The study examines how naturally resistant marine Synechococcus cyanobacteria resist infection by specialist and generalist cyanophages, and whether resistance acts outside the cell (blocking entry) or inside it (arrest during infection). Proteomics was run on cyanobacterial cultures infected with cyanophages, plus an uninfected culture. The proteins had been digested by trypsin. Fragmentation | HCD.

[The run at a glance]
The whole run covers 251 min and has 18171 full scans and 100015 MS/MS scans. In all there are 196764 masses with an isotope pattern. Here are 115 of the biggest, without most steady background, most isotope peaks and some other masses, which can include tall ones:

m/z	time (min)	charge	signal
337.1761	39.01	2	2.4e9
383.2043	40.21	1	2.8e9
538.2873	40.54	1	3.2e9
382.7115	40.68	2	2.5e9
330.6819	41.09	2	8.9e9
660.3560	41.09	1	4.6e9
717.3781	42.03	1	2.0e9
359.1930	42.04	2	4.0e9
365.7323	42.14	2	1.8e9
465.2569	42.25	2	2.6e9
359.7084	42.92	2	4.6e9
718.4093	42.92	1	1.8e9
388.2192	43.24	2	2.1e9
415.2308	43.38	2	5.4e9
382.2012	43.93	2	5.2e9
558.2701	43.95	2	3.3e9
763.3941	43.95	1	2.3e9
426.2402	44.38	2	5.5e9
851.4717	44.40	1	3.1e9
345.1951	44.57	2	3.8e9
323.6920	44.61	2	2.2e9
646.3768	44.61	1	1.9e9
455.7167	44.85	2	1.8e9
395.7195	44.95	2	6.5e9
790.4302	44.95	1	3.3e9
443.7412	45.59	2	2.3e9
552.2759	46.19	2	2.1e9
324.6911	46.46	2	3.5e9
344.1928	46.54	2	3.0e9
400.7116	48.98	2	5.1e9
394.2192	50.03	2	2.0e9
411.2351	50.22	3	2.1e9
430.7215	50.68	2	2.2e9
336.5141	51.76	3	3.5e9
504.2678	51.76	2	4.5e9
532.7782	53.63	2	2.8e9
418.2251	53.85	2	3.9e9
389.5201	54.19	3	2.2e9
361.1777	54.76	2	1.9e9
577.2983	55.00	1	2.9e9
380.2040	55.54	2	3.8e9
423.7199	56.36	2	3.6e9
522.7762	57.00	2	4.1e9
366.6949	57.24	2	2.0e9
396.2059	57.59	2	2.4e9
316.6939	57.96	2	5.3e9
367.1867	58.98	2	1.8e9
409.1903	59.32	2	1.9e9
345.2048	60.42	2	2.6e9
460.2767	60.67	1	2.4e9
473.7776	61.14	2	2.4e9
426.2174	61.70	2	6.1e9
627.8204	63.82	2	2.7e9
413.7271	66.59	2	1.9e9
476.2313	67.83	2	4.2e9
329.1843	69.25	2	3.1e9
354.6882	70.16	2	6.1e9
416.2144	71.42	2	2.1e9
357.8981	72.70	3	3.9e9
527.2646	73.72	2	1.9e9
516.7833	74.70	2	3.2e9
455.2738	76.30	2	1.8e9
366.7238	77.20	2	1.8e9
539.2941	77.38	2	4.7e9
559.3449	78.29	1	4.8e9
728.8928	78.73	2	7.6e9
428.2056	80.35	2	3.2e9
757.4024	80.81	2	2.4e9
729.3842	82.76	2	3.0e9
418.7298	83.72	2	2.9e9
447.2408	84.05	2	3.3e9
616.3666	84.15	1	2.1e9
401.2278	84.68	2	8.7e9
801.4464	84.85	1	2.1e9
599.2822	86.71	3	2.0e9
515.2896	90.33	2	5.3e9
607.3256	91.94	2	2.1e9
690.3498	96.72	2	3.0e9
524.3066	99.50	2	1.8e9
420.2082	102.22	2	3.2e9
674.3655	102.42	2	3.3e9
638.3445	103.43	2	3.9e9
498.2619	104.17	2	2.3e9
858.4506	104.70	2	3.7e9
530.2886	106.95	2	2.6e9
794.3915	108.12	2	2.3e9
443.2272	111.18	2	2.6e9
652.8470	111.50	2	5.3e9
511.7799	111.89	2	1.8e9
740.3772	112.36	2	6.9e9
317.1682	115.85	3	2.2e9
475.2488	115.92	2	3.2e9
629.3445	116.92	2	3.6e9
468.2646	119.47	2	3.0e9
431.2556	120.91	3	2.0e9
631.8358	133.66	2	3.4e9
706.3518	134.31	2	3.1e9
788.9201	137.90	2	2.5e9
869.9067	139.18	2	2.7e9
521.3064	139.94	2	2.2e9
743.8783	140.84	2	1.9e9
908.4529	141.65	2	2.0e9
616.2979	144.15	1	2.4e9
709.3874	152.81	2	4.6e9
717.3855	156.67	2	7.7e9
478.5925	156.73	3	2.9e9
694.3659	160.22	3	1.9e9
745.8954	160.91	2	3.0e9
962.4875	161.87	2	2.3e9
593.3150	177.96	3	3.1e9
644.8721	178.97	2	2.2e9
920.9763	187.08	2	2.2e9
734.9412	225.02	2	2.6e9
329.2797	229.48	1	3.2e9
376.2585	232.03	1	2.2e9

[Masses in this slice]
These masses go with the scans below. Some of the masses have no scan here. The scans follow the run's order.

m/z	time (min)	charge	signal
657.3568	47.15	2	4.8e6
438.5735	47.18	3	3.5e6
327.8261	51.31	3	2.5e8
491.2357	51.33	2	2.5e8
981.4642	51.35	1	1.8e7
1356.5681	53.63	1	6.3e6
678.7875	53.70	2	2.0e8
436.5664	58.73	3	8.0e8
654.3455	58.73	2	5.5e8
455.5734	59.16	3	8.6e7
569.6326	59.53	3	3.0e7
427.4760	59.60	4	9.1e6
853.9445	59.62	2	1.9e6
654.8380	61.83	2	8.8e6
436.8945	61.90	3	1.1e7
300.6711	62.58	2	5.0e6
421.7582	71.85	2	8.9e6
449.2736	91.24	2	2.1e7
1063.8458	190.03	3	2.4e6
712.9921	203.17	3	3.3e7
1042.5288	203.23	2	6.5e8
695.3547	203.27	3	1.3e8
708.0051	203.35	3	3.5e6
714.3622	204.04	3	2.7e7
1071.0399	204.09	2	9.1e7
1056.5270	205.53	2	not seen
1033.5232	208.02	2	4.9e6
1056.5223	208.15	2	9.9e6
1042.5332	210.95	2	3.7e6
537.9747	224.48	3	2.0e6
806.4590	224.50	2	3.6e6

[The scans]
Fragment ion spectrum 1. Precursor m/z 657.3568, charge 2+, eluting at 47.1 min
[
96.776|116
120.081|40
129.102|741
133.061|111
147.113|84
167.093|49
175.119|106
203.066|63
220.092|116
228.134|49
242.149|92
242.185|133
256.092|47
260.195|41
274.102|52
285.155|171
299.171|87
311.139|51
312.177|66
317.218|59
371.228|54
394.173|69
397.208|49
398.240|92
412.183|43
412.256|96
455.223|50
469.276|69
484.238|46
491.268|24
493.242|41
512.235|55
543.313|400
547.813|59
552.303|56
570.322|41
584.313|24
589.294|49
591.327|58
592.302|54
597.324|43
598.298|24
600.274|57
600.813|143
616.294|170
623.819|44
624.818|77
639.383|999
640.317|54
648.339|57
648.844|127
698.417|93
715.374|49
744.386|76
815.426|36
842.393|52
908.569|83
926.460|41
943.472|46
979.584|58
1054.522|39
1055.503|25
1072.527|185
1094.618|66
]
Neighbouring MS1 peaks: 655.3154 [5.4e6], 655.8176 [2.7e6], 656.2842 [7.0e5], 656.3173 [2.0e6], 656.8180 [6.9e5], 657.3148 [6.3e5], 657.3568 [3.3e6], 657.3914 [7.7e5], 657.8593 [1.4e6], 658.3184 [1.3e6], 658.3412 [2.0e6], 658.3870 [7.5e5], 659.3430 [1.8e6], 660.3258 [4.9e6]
Hits:
- IKEQAKPIADSN: 0.99
Matched peaks:
y1: 133.06
y2: 220.09
y6: 616.29
y7: 744.39
y8: 815.43
y9: 943.47
y10: 1072.53
y11^2+: 600.81
b2: 242.19
b3: 371.23
b5: 570.32
b6: 698.42
b7^2+: 398.24
b9: 979.58
b10: 1094.62
b10^2+: 547.81
b11^2+: 591.33
y2-NH3: 203.07
y9-NH3: 926.46
y10-H2O: 1054.52
y10-NH3: 1055.50
y11-NH3^2+: 592.30
prec-NH3^2+: 648.84
internal-ADS-H2O: 256.09
internal-ADS: 274.10
internal-PIAD: 397.21
internal-PIADS: 484.24

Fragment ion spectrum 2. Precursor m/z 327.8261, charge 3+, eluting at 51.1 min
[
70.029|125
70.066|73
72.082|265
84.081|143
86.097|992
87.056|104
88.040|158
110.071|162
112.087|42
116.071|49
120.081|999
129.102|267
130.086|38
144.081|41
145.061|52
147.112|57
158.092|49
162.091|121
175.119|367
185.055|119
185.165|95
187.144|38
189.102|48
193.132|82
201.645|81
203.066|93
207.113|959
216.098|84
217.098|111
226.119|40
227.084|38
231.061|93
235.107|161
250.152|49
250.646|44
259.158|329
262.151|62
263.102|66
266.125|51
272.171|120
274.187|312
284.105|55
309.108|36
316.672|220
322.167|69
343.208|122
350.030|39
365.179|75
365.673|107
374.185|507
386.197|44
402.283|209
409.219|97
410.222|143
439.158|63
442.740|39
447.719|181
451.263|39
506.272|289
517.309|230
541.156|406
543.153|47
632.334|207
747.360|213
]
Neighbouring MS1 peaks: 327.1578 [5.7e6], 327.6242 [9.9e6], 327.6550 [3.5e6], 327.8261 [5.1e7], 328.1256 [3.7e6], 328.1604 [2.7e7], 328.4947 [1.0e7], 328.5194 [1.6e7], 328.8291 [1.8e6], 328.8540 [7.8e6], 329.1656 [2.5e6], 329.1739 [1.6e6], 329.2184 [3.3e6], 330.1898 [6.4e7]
Hits:
- SFDDDKVR: 0.99
Matched peaks:
y1: 175.12
y2: 274.19
y3: 402.28
y3^2+: 201.65
y4: 517.31
y4^2+: 259.16
y5: 632.33
y5^2+: 316.67
y6: 747.36
y6^2+: 374.19
y7^2+: 447.72
b2: 235.11
y1-NH3: 158.09
y3-NH3^2+: 193.13
y4-H2O^2+: 250.15
y4-NH3^2+: 250.65
y6-H2O^2+: 365.18
y6-NH3^2+: 365.67
b2-H2O: 217.10
a2: 207.11
internal-DD-CO: 203.07
internal-DD: 231.06
internal-FD: 263.10
imm(V): 72.08
imm(K-NH3): 84.08
imm(D): 88.04
imm(R-NH3): 112.09
imm(F): 120.08

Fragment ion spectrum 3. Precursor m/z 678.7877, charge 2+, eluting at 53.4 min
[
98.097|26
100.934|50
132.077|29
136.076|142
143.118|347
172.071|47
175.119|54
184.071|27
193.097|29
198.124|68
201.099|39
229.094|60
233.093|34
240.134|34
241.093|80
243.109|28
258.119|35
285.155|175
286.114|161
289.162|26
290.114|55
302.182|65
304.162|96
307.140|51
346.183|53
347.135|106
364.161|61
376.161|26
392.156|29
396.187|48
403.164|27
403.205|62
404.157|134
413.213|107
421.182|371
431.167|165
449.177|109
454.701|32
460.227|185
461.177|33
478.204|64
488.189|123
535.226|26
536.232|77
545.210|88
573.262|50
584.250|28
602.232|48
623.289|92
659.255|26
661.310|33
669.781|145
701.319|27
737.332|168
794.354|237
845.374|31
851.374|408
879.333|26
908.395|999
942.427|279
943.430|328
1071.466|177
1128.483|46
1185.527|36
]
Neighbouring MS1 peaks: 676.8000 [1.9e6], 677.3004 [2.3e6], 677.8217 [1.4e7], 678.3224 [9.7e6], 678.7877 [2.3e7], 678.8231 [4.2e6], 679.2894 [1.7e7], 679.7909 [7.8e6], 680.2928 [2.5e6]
Hits:
- GGGGGYGGGGGYGGGGGR: 0.99
Matched peaks:
y1: 175.12
y3: 289.16
y4: 346.18
y5: 403.21
y6: 460.23
y7: 623.29
y9: 737.33
y10: 794.35
y11: 851.37
y12: 908.40
y12^2+: 454.70
y13: 1071.47
y13^2+: 536.23
y14: 1128.48
b3: 172.07
b4: 229.09
b5: 286.11
b6: 449.18
b6-H2O: 431.17
b7-H2O: 488.19
b8-H2O: 545.21
b9-H2O: 602.23
b10-H2O: 659.26
b12-H2O: 879.33
a4: 201.10
a5: 258.12
a6: 421.18
prec-H2O^2+: 669.78
imm(Y): 136.08

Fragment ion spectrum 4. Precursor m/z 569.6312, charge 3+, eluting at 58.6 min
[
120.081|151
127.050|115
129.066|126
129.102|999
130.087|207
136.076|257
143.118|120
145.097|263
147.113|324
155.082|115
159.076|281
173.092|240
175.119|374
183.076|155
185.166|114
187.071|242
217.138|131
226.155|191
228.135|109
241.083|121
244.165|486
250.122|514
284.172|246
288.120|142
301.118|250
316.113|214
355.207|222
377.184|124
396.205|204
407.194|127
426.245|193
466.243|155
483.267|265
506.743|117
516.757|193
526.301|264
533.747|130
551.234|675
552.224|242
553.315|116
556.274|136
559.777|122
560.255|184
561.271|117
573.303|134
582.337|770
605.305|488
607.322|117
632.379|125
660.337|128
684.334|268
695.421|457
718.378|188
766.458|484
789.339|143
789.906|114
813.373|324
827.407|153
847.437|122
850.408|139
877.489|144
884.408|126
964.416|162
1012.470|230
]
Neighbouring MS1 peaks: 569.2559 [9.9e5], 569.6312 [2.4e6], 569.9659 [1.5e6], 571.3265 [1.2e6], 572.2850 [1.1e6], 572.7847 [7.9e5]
Hits:
- KPSQDQEQALVQAHK: 0.99
Matched peaks:
y1: 147.11
y2: 284.17
y3: 355.21
y4: 483.27
y5: 582.34
y6: 695.42
y7: 766.46
y14^2+: 789.91
b2: 226.16
b5: 556.27
b6: 684.33
b7: 813.37
b7^2+: 407.19
b9: 1012.47
b9^2+: 506.74
y1-H2O: 129.10
y1-NH3: 130.09
y4-NH3: 466.24
y8-NH3: 877.49

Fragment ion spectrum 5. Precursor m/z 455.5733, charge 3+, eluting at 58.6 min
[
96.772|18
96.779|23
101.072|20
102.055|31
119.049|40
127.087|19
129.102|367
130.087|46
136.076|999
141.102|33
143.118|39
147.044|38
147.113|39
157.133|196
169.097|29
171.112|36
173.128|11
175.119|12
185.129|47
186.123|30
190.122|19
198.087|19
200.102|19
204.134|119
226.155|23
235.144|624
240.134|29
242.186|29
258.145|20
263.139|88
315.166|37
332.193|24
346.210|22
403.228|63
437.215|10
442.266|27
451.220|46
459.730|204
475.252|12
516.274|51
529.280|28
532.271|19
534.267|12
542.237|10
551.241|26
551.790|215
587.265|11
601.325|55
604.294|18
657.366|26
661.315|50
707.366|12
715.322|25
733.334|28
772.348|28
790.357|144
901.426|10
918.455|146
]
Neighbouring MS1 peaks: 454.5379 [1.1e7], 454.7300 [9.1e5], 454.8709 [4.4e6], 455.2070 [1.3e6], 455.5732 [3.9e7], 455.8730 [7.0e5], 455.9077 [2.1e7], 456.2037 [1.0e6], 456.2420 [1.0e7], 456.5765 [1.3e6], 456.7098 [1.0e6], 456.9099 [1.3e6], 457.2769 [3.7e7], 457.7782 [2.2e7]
Hits:
- YVAIKE[+57.0215]EEAQK: 0.15
- YVAIKEEE[+57.0215]AQK: 0.15
- YVAIKEE[+57.0215]EAQK: 0.15
- YVAIKEEEAQK[+57.0215]: 0.10
- none of these: 0.45
Too few site-determining ions to place the modification firmly.
Matched peaks, assuming the first:
y1: 147.11
y3: 346.21
y4: 475.25
y5: 604.29
y6: 790.36
y7: 918.46
y7^2+: 459.73
y8^2+: 516.27
y9^2+: 551.79
y10^2+: 601.33
b2: 263.14
y1-H2O: 129.10
y1-NH3: 130.09
y2-NH3: 258.15
y5-NH3: 587.27
y6-H2O: 772.35
y7-NH3: 901.43
y7-NH3^2+: 451.22
a2: 235.14
internal-VA-CO: 143.12
internal-AI-CO: 157.13
internal-VA: 171.11
internal-AI: 185.13
internal-AQ: 200.10
internal-IK: 242.19
internal-KE[+57.0215]: 315.17
imm(Q): 101.07
imm(E): 102.06
imm(Y): 136.08

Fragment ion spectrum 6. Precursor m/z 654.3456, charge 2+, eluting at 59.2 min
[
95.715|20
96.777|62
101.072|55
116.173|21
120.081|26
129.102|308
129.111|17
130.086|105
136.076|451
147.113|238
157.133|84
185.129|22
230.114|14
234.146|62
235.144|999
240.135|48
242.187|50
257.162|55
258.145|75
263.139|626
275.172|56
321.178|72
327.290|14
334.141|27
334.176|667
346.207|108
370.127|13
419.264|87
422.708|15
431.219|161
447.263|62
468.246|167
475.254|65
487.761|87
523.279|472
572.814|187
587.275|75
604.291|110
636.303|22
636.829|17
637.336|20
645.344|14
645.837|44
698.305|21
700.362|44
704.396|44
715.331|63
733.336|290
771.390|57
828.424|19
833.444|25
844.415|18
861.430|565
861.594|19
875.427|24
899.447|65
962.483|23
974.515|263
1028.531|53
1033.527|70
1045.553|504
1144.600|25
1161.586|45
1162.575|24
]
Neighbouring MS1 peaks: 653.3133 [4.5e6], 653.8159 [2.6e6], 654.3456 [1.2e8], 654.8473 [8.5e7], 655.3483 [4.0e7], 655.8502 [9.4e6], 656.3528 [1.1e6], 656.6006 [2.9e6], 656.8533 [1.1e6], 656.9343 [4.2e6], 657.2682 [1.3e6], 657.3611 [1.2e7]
Hits:
- YVAIKEEEAQK: 0.99
Matched peaks:
y1: 147.11
y2: 275.17
y3: 346.21
y4: 475.25
y5: 604.29
y6: 733.34
y7: 861.43
y7^2+: 431.22
y8: 974.52
y8^2+: 487.76
y9: 1045.55
y9^2+: 523.28
y10^2+: 572.81
b2: 263.14
b3: 334.18
b4: 447.26
b6: 704.40
b7: 833.44
b8: 962.48
b9: 1033.53
b10: 1161.59
y1-H2O: 129.10
y1-NH3: 130.09
y2-H2O: 257.16
y2-NH3: 258.15
y6-H2O: 715.33
y7-NH3^2+: 422.71
y9-NH3: 1028.53
a2: 235.14
a4: 419.26
prec-H2O^2+: 645.34
prec-NH3^2+: 645.84
internal-AI-CO: 157.13
internal-AI: 185.13
internal-IK: 242.19
imm(Q): 101.07
imm(Y): 136.08

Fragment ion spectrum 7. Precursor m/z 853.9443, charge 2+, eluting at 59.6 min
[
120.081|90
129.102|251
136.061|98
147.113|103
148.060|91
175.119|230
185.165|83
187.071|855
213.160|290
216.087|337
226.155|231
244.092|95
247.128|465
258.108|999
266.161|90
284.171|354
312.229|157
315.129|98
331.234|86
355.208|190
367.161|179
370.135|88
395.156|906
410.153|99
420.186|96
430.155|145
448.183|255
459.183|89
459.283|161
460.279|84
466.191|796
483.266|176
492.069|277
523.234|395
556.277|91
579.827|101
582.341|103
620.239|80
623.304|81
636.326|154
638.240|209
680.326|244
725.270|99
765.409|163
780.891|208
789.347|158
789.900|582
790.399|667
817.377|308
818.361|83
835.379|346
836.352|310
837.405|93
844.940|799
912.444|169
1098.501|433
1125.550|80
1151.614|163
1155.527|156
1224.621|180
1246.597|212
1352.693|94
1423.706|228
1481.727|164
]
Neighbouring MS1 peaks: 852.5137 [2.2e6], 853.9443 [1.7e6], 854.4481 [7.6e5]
The same neutral mass as scan 4, in a different charge state. Recurring here: that scan's b2, b5, y1, y2, y3, y4 and y14^2+.
Hits:
- KPSQDQEQALVQAHK: 0.99
Matched peaks:
y1: 147.11
y2: 284.17
y3: 355.21
y4: 483.27
y10: 1151.61
y13: 1481.73
y14^2+: 789.90
b2: 226.16
b5: 556.28
b10: 1125.55
b11: 1224.62
b13: 1423.71
b14^2+: 780.89
y1-H2O: 129.10
y2-H2O: 266.16
prec-H2O^2+: 844.94
internal-SQDQ: 459.18
y14^2+ 13C: 790.40

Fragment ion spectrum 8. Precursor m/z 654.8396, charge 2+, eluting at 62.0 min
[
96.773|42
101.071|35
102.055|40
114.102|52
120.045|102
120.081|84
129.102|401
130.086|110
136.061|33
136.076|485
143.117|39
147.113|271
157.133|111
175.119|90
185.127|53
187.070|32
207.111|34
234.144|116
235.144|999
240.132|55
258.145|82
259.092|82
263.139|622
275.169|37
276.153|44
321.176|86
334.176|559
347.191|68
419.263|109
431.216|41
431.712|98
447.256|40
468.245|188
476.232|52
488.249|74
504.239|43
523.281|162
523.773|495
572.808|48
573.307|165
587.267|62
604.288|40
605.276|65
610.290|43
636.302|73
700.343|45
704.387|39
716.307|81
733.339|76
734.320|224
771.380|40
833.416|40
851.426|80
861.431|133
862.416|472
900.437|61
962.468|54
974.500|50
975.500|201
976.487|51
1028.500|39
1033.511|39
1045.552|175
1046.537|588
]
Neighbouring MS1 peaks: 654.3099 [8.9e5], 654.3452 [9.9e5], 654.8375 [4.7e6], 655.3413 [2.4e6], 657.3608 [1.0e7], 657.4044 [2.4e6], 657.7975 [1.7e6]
Compared with scan 6, the neutral mass is about 0.99 Da heavier. Recurring here: scan 6's b2, b3, b4, b6, b8, b9 and y1. Moved by the same mass: that scan's y2 to 276.15, y3 to 347.19, y4 to 476.23, y5 to 605.28, y6 to 734.32.
Hits:
- YVAIKEEEAQ[+0.9840]K: 0.99
Matched peaks:
y1: 147.11
y2: 276.15
y3: 347.19
y4: 476.23
y5: 605.28
y6: 734.32
y7: 862.42
y7^2+: 431.71
y8: 975.50
y8^2+: 488.25
y9: 1046.54
y9^2+: 523.77
y10^2+: 573.31
b2: 263.14
b3: 334.18
b4: 447.26
b6: 704.39
b8: 962.47
b9: 1033.51
y1-H2O: 129.10
y1-NH3: 130.09
y2-H2O: 258.15
y5-H2O: 587.27
y6-H2O: 716.31
a2: 235.14
a4: 419.26
internal-AI-CO: 157.13
internal-AI: 185.13
internal-EE: 259.09
imm(E): 102.06
imm(Y): 136.08

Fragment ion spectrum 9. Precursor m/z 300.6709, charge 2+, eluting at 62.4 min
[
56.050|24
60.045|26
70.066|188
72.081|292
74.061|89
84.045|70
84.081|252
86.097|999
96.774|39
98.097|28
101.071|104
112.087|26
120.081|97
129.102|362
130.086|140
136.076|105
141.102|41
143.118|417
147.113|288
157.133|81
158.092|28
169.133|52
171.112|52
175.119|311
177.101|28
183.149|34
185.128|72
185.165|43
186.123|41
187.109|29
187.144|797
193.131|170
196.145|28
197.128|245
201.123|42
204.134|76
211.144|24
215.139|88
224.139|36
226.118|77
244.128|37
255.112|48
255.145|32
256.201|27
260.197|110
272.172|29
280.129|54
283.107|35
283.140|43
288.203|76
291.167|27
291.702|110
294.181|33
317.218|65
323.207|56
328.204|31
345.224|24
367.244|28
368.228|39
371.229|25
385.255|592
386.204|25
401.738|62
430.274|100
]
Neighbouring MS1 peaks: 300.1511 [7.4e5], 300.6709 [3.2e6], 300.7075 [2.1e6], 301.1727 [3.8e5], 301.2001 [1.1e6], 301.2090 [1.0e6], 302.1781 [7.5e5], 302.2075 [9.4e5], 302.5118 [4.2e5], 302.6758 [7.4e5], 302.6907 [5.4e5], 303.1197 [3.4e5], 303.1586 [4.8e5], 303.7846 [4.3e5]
Hits: no peptide assigned

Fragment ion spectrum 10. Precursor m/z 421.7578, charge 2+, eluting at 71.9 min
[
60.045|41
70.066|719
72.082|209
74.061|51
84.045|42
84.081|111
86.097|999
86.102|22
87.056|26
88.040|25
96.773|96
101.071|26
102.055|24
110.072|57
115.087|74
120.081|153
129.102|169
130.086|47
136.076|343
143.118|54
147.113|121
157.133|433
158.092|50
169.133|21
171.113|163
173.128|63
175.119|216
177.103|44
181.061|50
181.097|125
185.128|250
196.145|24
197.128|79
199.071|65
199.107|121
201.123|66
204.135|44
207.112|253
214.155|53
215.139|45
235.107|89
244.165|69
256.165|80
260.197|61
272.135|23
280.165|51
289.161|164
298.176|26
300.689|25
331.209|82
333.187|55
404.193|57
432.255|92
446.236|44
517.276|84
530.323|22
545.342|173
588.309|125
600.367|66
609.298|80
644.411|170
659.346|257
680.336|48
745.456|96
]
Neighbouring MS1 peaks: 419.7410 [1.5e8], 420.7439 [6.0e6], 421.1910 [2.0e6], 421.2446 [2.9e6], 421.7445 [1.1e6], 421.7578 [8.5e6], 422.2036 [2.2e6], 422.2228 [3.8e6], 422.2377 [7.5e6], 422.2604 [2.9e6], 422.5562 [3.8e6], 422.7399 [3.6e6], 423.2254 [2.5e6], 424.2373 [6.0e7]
Hits:
- PTVLVSAR: 0.99
Matched peaks:
y1: 175.12
y3: 333.19
y4: 432.26
y5: 545.34
y6: 644.41
y7: 745.46
b2: 199.11
b3: 298.18
y1-NH3: 158.09
b2-H2O: 181.10
b3-H2O: 280.17
a2: 171.11
internal-TV-CO: 173.13
internal-TV: 201.12
imm(S): 60.05
imm(P): 70.07
imm(V): 72.08
imm(T): 74.06
imm(L/I): 86.10

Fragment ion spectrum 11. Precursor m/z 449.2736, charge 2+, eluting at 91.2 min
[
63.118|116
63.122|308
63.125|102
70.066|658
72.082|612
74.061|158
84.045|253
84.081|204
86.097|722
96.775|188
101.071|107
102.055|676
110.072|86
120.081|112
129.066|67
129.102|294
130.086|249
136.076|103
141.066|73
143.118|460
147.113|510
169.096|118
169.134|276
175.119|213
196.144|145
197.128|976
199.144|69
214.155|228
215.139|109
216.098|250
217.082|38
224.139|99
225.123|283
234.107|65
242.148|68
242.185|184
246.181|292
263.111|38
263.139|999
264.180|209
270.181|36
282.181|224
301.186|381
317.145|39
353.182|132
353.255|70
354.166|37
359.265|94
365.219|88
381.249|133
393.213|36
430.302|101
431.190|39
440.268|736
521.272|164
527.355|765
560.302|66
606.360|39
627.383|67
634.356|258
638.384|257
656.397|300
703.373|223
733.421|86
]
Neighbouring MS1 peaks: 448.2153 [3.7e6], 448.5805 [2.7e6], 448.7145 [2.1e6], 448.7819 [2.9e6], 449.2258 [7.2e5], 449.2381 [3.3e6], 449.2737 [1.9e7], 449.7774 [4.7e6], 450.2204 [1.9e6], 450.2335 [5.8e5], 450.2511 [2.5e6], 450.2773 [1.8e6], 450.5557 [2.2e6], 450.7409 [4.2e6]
Hits:
- QLEPALVK: 0.99
Matched peaks:
y1: 147.11
y2: 246.18
y3: 359.27
y4: 430.30
y5: 527.36
y5^2+: 264.18
y6: 656.40
b2: 242.15
y1-H2O: 129.10
y1-NH3: 130.09
y6-H2O: 638.38
b2-H2O: 224.14
b2-NH3: 225.12
b3-H2O: 353.18
b3-NH3: 354.17
b5-H2O: 521.27
b6-H2O: 634.36
b7-H2O: 733.42
a1: 101.07
a2: 214.16
prec-H2O^2+: 440.27
internal-PA: 169.10
internal-PAL: 282.18
internal-PALV: 381.25
imm(P): 70.07
imm(V): 72.08
imm(E-H2O): 84.05
imm(K-NH3): 84.08
imm(L/I): 86.10
imm(E): 102.06

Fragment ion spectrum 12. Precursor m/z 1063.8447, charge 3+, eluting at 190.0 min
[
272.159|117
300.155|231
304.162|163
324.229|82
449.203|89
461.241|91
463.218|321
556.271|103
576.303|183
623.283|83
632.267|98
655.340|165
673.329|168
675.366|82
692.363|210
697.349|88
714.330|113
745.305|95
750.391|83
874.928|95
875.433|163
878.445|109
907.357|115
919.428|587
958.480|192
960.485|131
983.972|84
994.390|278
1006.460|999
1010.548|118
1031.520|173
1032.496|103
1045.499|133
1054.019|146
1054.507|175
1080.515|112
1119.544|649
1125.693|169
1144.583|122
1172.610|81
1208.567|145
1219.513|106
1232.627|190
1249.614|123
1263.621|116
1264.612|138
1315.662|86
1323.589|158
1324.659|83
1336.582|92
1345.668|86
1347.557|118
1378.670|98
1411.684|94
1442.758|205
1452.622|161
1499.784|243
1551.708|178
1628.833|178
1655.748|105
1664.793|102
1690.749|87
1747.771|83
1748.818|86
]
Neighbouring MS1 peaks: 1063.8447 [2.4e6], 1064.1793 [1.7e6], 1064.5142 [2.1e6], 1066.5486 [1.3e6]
Hits:
- M[+15.9949]QVEQM[+15.9949]QSPQGATIEGPLLISPQAFGDER: 0.99
Matched peaks:
y2: 304.16
y5: 623.28
y8: 919.43
y9: 1006.46
y10: 1119.54
y11: 1232.63
y13: 1442.76
y14: 1499.78
y14^2+: 750.39
y15: 1628.83
b5: 632.27
b7: 907.36
b8: 994.39
b10: 1219.51
b12: 1347.56
b15: 1690.75
b16: 1747.77
internal-IEG: 300.16
internal-PLL: 324.23

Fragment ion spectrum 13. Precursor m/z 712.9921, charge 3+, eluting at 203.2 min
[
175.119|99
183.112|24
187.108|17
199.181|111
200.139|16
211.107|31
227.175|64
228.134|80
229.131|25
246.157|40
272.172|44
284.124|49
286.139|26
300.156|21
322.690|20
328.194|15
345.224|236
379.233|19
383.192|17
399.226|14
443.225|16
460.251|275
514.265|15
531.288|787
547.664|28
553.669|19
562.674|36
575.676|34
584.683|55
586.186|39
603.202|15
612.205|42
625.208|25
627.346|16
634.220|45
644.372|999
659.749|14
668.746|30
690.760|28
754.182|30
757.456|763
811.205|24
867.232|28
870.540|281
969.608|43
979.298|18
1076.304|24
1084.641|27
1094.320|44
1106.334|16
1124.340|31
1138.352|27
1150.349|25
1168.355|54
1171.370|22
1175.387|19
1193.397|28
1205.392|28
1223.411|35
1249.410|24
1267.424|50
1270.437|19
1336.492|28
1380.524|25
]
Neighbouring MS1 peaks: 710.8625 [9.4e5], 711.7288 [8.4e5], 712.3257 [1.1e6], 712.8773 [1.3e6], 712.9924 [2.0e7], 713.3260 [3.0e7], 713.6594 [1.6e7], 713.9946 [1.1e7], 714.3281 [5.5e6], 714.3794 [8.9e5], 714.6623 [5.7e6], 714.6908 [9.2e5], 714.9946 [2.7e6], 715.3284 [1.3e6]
Hits:
- LNTEGDDSPADVLILADVAR + an iron(III) ion in place of three protons (+52.911 Da) (site open): 0.90
Matched peaks:
y1: 175.12
y2: 246.16
y3: 345.22
y4: 460.25
y5: 531.29
y6: 644.37
y6^2+: 322.69
y7: 757.46
y7^2+: 379.23
y8: 870.54
y9: 969.61
y10: 1084.64
b2: 228.13
b11: 1168.36
b12: 1267.42
b13: 1380.52
y2-NH3: 229.13
y3-NH3: 328.19
y4-NH3: 443.23
y5-NH3: 514.27
y6-NH3: 627.35
b2-NH3: 211.11
b8-H2O: 867.23
b11-H2O: 1150.35
b12-H2O: 1249.41
a2: 200.14
internal-LI-CO: 199.18
internal-LI: 227.18
internal-PAD: 284.12
internal-ADV: 286.14
internal-LAD: 300.16
internal-PADV: 383.19
internal-ADVL: 399.23

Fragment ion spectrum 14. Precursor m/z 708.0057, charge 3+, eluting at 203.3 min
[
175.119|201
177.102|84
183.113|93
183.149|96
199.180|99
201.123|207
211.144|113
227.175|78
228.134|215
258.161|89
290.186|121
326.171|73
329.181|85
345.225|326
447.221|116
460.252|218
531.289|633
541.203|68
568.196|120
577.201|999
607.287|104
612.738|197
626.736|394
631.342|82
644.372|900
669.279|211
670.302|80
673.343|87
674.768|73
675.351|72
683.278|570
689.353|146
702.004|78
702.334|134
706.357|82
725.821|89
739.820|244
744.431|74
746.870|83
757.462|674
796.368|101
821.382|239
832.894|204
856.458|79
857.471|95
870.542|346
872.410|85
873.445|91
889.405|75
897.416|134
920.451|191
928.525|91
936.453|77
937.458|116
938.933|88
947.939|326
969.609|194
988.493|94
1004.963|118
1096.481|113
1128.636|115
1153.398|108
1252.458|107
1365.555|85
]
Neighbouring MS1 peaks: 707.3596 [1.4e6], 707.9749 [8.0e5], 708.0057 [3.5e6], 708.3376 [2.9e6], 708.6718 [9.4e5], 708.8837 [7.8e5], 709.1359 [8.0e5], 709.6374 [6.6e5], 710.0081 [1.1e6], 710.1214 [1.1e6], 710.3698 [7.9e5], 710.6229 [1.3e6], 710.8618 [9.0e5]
Against scan 13, the neutral mass is about 14.96 Da lighter. Shared peaks include that scan's y1, y3, y4, y5, y6, y7, y8 and y9. Moved by the same mass: scan 13's b11 to 1153.40, b12 to 1252.46, b13 to 1365.56.
Hits:
- LNTEGDDSPADVLILADVAR and a calcium ion in place of two protons (+37.947 Da), position not fixed by the fragments: 0.90
Matched peaks:
y1: 175.12
y3: 345.23
y4: 460.25
y5: 531.29
y6: 644.37
y7: 757.46
y8: 870.54
y9: 969.61
y14^2+: 746.87
y16^2+: 832.89
y17^2+: 897.42
y18^2+: 947.94
y19^2+: 1004.96
b2: 228.13
b3: 329.18
b11: 1153.40
b12: 1252.46
b13: 1365.56
y18-H2O^2+: 938.93
prec-H2O^3+: 702.00
prec-NH3^3+: 702.33
internal-LI-CO: 199.18
internal-LI: 227.18

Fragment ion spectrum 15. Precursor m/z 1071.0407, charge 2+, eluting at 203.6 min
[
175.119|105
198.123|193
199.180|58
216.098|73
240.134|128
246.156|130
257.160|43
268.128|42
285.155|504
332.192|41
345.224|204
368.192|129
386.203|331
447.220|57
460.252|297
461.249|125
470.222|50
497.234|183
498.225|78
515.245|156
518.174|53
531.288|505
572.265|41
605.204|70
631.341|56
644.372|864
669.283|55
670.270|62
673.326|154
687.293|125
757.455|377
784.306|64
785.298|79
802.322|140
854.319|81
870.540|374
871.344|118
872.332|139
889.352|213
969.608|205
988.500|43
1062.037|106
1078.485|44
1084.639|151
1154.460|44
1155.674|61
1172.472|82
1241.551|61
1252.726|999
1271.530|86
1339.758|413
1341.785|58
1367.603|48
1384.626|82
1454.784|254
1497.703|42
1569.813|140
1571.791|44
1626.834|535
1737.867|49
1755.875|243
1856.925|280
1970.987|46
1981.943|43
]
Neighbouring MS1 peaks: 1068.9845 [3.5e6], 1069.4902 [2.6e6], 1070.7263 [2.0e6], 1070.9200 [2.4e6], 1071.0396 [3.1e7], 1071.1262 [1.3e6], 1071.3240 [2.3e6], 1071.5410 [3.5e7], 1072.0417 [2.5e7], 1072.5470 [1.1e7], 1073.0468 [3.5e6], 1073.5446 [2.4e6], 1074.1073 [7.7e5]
Hits: no confident match

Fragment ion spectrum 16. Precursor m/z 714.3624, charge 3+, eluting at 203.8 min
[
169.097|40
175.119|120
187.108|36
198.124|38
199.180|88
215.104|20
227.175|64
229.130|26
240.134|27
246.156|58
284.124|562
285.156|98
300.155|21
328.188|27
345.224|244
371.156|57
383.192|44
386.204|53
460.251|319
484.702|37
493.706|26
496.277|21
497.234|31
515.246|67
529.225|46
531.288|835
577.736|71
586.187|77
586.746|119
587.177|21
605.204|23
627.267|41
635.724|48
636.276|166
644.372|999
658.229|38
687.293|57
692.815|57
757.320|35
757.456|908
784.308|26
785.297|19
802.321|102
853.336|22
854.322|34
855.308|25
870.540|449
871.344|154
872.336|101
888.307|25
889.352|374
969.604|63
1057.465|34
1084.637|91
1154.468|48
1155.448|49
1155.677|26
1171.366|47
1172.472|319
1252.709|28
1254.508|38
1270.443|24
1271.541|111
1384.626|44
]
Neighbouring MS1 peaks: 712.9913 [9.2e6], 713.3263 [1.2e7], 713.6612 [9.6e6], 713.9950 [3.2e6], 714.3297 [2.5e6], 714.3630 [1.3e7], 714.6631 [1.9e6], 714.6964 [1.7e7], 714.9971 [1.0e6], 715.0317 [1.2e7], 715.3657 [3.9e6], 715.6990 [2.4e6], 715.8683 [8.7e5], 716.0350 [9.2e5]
Relative to scan 13, this peptide measures about 4.11 Da heavier. Recurring here: scan 13's y3, y4, y5, y6, y7, y8, y9 and y10. Shifted by that mass: that scan's b11 to 1172.47, b12 to 1271.54, b13 to 1384.63.
Hits:
- [+57.0215]-LNTEGDDSPADVLILADVAR: 0.65
- none of these: 0.35
Matched peaks:
y1: 175.12
y2: 246.16
y3: 345.22
y4: 460.25
y5: 531.29
y6: 644.37
y7: 757.46
y8: 870.54
y9: 969.60
y10: 1084.64
y11: 1155.68
b2: 285.16
b3: 386.20
b4: 515.25
b6: 687.29
b7: 802.32
b8: 889.35
b11: 1172.47
b12: 1271.54
b13: 1384.63
y2-NH3: 229.13
b4-H2O: 497.23
b7-H2O: 784.31
b7-NH3: 785.30
b8-H2O: 871.34
b11-H2O: 1154.47
b11-NH3: 1155.45
b12-NH3: 1254.51
internal-PA: 169.10
internal-DV-CO: 187.11
internal-LI-CO: 199.18
internal-DV: 215.10
internal-LI: 227.18
internal-PAD: 284.12
internal-LAD: 300.16
internal-DVL: 328.19
internal-DSPA: 371.16
internal-PADV: 383.19
internal-PADVL: 496.28

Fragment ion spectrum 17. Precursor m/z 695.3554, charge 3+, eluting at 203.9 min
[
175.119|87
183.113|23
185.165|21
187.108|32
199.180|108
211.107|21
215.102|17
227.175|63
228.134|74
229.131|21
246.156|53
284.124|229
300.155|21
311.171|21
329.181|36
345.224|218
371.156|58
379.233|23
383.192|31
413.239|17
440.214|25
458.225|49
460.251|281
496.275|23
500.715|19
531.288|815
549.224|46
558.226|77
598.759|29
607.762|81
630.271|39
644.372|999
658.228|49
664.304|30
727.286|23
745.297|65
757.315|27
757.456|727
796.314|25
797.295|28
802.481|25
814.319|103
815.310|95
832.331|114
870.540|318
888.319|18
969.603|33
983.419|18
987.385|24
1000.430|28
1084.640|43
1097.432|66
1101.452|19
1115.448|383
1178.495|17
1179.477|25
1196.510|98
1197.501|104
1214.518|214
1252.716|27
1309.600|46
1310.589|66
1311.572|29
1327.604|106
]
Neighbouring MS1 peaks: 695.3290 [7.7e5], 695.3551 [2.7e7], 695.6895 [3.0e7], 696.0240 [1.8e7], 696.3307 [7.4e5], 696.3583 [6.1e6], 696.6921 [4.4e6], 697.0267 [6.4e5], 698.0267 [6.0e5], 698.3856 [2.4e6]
Relative to scan 14, this peptide measures about 37.95 Da lighter. Recurring here: that scan's y1, y3, y4, y5, y6, y7, y8 and y9. Shifted by that mass: that scan's b11 to 1115.45, b12 to 1214.52, b13 to 1327.60.
Hits:
- LNTEGDDSPADVLILADVAR: 0.99
Matched peaks:
y1: 175.12
y2: 246.16
y3: 345.22
y4: 460.25
y5: 531.29
y6: 644.37
y7: 757.46
y7^2+: 379.23
y8: 870.54
y9: 969.60
y10: 1084.64
y12: 1252.72
b2: 228.13
b3: 329.18
b4: 458.23
b6: 630.27
b7: 745.30
b8: 832.33
b10: 1000.43
b11: 1115.45
b12: 1214.52
b13: 1327.60
y2-NH3: 229.13
b2-NH3: 211.11
b3-H2O: 311.17
b4-H2O: 440.21
b7-H2O: 727.29
b8-H2O: 814.32
b8-NH3: 815.31
b11-H2O: 1097.43
b12-H2O: 1196.51
b13-H2O: 1309.60
internal-DV-CO: 187.11
internal-LI-CO: 199.18
internal-DV: 215.10
internal-LI: 227.18
internal-PAD: 284.12
internal-LAD: 300.16
internal-DSPA: 371.16
internal-PADV: 383.19
internal-ILAD: 413.24
internal-PADVL: 496.28

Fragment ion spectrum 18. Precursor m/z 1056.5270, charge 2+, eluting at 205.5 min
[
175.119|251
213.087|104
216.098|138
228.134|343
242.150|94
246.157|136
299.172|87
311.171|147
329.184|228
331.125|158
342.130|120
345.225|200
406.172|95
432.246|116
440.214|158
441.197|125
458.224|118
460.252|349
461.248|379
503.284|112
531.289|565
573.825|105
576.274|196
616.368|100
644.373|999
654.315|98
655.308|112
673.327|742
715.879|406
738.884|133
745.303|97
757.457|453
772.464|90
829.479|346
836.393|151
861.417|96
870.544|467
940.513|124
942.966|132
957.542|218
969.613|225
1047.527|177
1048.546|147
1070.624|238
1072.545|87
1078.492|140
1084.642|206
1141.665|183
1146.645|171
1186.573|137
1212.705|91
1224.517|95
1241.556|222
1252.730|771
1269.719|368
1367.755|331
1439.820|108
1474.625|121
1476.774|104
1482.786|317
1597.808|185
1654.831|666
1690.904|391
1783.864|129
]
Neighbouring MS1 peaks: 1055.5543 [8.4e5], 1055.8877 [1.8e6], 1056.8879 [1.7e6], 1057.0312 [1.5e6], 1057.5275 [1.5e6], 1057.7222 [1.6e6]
Against scan 17, the neutral mass is about 28.00 Da heavier. Shared peaks include that scan's y4, y5, y6, y7, y8, y9, y10 and y12.
Hits:
- LNTEGDDS[+27.9949]PADVLILADVAR: 0.90
Matched peaks:
y1: 175.12
y2: 246.16
y3: 345.23
y4: 460.25
y5: 531.29
y6: 644.37
y7: 757.46
y8: 870.54
y9: 969.61
y10: 1084.64
y12: 1252.73
y13: 1367.76
y14: 1482.79
y15: 1597.81
y16: 1654.83
y17: 1783.86
y18^2+: 942.97
b2: 228.13
b3: 329.18
b4: 458.22
b7: 745.30
b3-H2O: 311.17
b4-H2O: 440.21
b4-NH3: 441.20
b12-H2O: 1224.52
prec-H2O^2+: 1047.53
internal-S[+27.9949]P: 213.09
internal-NT: 216.10

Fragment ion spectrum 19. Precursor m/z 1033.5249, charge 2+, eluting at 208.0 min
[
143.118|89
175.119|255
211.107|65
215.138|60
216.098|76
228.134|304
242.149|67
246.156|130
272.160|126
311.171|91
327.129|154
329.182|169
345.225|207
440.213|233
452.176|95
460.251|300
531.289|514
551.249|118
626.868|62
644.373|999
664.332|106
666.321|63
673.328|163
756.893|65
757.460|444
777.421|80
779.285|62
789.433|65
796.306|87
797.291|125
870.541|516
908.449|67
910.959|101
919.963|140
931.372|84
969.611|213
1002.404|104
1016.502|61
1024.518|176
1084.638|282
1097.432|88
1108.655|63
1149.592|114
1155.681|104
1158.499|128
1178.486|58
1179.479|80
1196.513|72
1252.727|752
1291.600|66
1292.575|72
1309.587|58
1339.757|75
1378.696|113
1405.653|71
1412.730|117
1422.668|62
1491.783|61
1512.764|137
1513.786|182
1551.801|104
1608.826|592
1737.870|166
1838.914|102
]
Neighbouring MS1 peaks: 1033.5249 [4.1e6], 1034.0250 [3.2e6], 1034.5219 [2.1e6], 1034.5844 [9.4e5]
Hits:
- LNTEGD[-18.0106]DSPADVLILADVAR: 0.45
- LNTEGDD[-18.0106]SPADVLILADVAR: 0.45
Too few site-determining ions to place the modification firmly.
Matched peaks, assuming the first:
y1: 175.12
y2: 246.16
y3: 345.23
y4: 460.25
y5: 531.29
y6: 644.37
y7: 757.46
y8: 870.54
y9: 969.61
y10: 1084.64
y11: 1155.68
y12: 1252.73
y12^2+: 626.87
y13: 1339.76
y15: 1551.80
y16: 1608.83
y17: 1737.87
y18: 1838.91
y18^2+: 919.96
b2: 228.13
b3: 329.18
b11: 1097.43
b12: 1196.51
b13: 1309.59
b14: 1422.67
y18-H2O^2+: 910.96
b2-NH3: 211.11
b3-H2O: 311.17
b4-H2O: 440.21
b8-H2O: 796.31
b8-NH3: 797.29
b12-H2O: 1178.49
b12-NH3: 1179.48
b13-NH3: 1292.58
b14-NH3: 1405.65
prec-H2O^2+: 1024.52
internal-NT: 216.10

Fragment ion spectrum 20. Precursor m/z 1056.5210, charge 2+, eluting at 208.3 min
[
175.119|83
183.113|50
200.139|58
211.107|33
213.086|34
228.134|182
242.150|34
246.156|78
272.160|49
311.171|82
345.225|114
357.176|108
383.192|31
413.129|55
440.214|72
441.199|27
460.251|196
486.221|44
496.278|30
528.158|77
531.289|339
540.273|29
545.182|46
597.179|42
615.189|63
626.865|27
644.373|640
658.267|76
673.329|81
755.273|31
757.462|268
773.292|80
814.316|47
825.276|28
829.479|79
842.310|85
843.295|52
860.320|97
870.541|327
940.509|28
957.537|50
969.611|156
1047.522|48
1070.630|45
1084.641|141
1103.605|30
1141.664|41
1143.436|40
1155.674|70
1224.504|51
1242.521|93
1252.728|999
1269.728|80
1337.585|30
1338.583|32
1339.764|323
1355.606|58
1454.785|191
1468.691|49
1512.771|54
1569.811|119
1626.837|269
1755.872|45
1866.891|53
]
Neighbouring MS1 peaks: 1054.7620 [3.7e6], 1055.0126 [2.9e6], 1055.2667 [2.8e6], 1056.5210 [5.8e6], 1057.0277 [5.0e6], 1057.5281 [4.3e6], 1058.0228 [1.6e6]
Same precursor as scan 18, but 3 min later. A modification may sit on another residue here, which would move the fragments between the two sites. Recurring here: that scan's y4, y5, y6, y7, y8, y9, y10 and y12.
Hits:
- LNT[+27.9949]EGDDSPADVLILADVAR: 0.90
Matched peaks:
y1: 175.12
y2: 246.16
y3: 345.23
y4: 460.25
y5: 531.29
y6: 644.37
y7: 757.46
y8: 870.54
y9: 969.61
y10: 1084.64
y11: 1155.67
y12: 1252.73
y12^2+: 626.87
y13: 1339.76
y14: 1454.79
y15: 1569.81
y16: 1626.84
y17: 1755.87
b2: 228.13
b3: 357.18
b4: 486.22
b6: 658.27
b7: 773.29
b8: 860.32
b11: 1143.44
b12: 1242.52
b13: 1355.61
b14: 1468.69
b18: 1866.89
b2-NH3: 211.11
b8-H2O: 842.31
b8-NH3: 843.30
b12-H2O: 1224.50
b13-H2O: 1337.59
b13-NH3: 1338.58
a2: 200.14
prec-H2O^2+: 1047.52
internal-PADV: 383.19
internal-PADVL: 496.28

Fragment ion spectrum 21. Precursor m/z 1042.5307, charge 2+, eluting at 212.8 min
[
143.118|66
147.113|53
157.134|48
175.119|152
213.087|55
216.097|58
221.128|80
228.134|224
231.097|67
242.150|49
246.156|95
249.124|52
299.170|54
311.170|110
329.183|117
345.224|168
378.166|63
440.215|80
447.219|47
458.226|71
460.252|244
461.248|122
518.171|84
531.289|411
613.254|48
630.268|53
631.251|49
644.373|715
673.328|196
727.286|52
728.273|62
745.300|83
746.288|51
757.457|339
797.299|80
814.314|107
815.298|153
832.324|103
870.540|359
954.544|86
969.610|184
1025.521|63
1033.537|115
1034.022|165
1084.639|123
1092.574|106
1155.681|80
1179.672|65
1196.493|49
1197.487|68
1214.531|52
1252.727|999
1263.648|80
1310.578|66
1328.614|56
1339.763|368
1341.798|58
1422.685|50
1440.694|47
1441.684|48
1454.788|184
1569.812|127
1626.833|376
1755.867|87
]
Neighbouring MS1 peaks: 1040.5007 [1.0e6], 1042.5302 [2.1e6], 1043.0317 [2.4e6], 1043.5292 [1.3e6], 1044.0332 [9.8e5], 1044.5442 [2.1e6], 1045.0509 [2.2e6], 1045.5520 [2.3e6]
Same neutral mass as scan 17, in a different charge state, but 9 min later. The peaks in common include scan 17's y4, y5, y6, y7, y8, y9, y10 and y12.
Hits:
- LNTEGDDSPADVLILADVAR: 0.99
Matched peaks:
y1: 175.12
y2: 246.16
y3: 345.22
y4: 460.25
y5: 531.29
y6: 644.37
y7: 757.46
y8: 870.54
y9: 969.61
y10: 1084.64
y11: 1155.68
y12: 1252.73
y13: 1339.76
y14: 1454.79
y15: 1569.81
y16: 1626.83
y17: 1755.87
b2: 228.13
b3: 329.18
b4: 458.23
b6: 630.27
b7: 745.30
b14: 1440.69
b3-H2O: 311.17
b4-H2O: 440.22
b7-H2O: 727.29
b7-NH3: 728.27
b12-NH3: 1197.49
b13-NH3: 1310.58
b14-H2O: 1422.69
prec-NH3^2+: 1034.02
internal-TE-H2O: 213.09
internal-NT: 216.10
internal-TE: 231.10

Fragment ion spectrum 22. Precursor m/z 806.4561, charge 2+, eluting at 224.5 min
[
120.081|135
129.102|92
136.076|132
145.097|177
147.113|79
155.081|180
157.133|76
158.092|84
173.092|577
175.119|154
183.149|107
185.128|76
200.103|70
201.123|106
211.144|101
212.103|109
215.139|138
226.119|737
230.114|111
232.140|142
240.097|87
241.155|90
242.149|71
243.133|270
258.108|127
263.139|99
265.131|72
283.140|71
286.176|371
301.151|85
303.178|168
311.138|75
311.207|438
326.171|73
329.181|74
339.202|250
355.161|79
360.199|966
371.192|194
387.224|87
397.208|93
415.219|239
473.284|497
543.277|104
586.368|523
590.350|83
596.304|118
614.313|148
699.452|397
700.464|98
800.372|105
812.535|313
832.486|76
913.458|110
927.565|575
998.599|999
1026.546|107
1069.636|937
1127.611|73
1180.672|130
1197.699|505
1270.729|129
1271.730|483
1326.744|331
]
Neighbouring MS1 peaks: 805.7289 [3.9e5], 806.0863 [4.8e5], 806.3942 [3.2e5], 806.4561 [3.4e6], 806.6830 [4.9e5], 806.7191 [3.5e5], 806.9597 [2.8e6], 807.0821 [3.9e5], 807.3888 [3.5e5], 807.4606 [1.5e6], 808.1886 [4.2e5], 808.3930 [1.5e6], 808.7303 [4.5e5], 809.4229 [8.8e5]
Hits:
- TALEQAADLLLIGAGR: 0.99
Matched peaks:
y1: 175.12
y2: 232.14
y3: 303.18
y4: 360.20
y5: 473.28
y6: 586.37
y7: 699.45
y8: 812.54
y9: 927.57
y10: 998.60
y11: 1069.64
y12: 1197.70
y13: 1326.74
b2: 173.09
b3: 286.18
b4: 415.22
b5: 543.28
b6: 614.31
b8: 800.37
b9: 913.46
b10: 1026.55
y1-NH3: 158.09
y12-NH3: 1180.67
y12-H2O^2+: 590.35
b2-H2O: 155.08
b4-H2O: 397.21
b6-H2O: 596.30
a2: 145.10
a4: 387.22
internal-AL-CO: 157.13
internal-AL: 185.13
internal-QA: 200.10
internal-LE-CO: 215.14
internal-EQ-CO: 230.11
internal-EQ-H2O: 240.10
internal-IGA: 242.15
internal-LE: 243.13
internal-EQ: 258.11
internal-LEQ: 371.19

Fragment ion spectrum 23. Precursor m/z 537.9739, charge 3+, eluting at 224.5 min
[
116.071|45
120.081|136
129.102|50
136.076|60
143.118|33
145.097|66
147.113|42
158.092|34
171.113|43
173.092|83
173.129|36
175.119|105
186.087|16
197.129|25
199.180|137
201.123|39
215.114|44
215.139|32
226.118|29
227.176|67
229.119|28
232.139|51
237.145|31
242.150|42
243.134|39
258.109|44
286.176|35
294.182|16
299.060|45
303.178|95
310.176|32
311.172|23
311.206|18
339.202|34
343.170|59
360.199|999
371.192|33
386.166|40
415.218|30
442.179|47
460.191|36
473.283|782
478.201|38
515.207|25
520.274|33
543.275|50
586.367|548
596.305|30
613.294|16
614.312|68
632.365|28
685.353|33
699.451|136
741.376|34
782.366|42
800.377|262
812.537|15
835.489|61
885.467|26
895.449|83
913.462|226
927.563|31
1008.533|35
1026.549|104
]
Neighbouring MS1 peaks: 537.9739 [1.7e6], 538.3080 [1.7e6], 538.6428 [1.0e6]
The same neutral mass as scan 22, at another charge and at about the same time. Recurring here: that scan's y2, y3, y4, y5, y6, y7, y8 and y9.
Hits:
- TALEQAADLLLIGAGR: 0.99
Matched peaks:
y1: 175.12
y2: 232.14
y3: 303.18
y4: 360.20
y5: 473.28
y5^2+: 237.15
y6: 586.37
y7: 699.45
y8: 812.54
y9: 927.56
b2: 173.09
b3: 286.18
b4: 415.22
b5: 543.28
b6: 614.31
b7: 685.35
b8: 800.38
b9: 913.46
b10: 1026.55
y1-NH3: 158.09
y2-NH3: 215.11
y4-NH3: 343.17
b6-H2O: 596.31
b8-H2O: 782.37
b9-H2O: 895.45
b10-H2O: 1008.53
a2: 145.10
a9: 885.47
internal-IG-CO: 143.12
internal-IG: 171.11
internal-GAG: 186.09
internal-LL-CO: 199.18
internal-DL-CO: 201.12
internal-LE-CO: 215.14
internal-LL: 227.18
internal-DL: 229.12
internal-IGA: 242.15
internal-LE: 243.13
internal-EQ: 258.11
internal-LEQ: 371.19
internal-QAAD: 386.17

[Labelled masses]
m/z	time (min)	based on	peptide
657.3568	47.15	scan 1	IKEQAKPIADSN
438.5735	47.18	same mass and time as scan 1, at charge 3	IKEQAKPIADSN
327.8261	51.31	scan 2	SFDDDKVR
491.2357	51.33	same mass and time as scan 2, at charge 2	SFDDDKVR
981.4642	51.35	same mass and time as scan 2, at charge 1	SFDDDKVR
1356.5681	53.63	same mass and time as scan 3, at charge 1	GGGGGYGGGGGYGGGGGR
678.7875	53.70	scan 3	GGGGGYGGGGGYGGGGGR
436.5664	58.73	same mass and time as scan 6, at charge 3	YVAIKEEEAQK
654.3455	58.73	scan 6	YVAIKEEEAQK
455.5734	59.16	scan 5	YVAIKE[+57.0215]EEAQK (only a guess)
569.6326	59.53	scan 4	KPSQDQEQALVQAHK
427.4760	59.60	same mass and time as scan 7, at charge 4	KPSQDQEQALVQAHK
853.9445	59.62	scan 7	KPSQDQEQALVQAHK
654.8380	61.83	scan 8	YVAIKEEEAQ[+0.9840]K
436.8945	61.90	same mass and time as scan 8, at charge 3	YVAIKEEEAQ[+0.9840]K
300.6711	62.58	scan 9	unknown
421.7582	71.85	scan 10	PTVLVSAR
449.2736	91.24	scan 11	QLEPALVK
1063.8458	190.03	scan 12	M[+15.9949]QVEQM[+15.9949]QSPQGATIEGPLLISPQAFGDER
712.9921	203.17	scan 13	LNTEGDDSPADVLILADVAR and an iron(III) ion in place of three protons (+52.911 Da), position not fixed by the fragments
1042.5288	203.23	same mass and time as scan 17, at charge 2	LNTEGDDSPADVLILADVAR
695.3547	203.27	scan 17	LNTEGDDSPADVLILADVAR
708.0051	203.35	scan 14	LNTEGDDSPADVLILADVAR with a calcium ion in place of two protons (+37.947 Da); the site is not settled
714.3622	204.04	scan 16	[+57.0215]-LNTEGDDSPADVLILADVAR (uncertain)
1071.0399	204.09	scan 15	unknown
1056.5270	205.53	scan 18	LNTEGDDS[+27.9949]PADVLILADVAR
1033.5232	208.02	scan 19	LNTEGD[-18.0106]DSPADVLILADVAR (site uncertain)
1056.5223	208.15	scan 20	LNT[+27.9949]EGDDSPADVLILADVAR
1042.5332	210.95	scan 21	LNTEGDDSPADVLILADVAR
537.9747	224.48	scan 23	TALEQAADLLLIGAGR
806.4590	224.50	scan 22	TALEQAADLLLIGAGR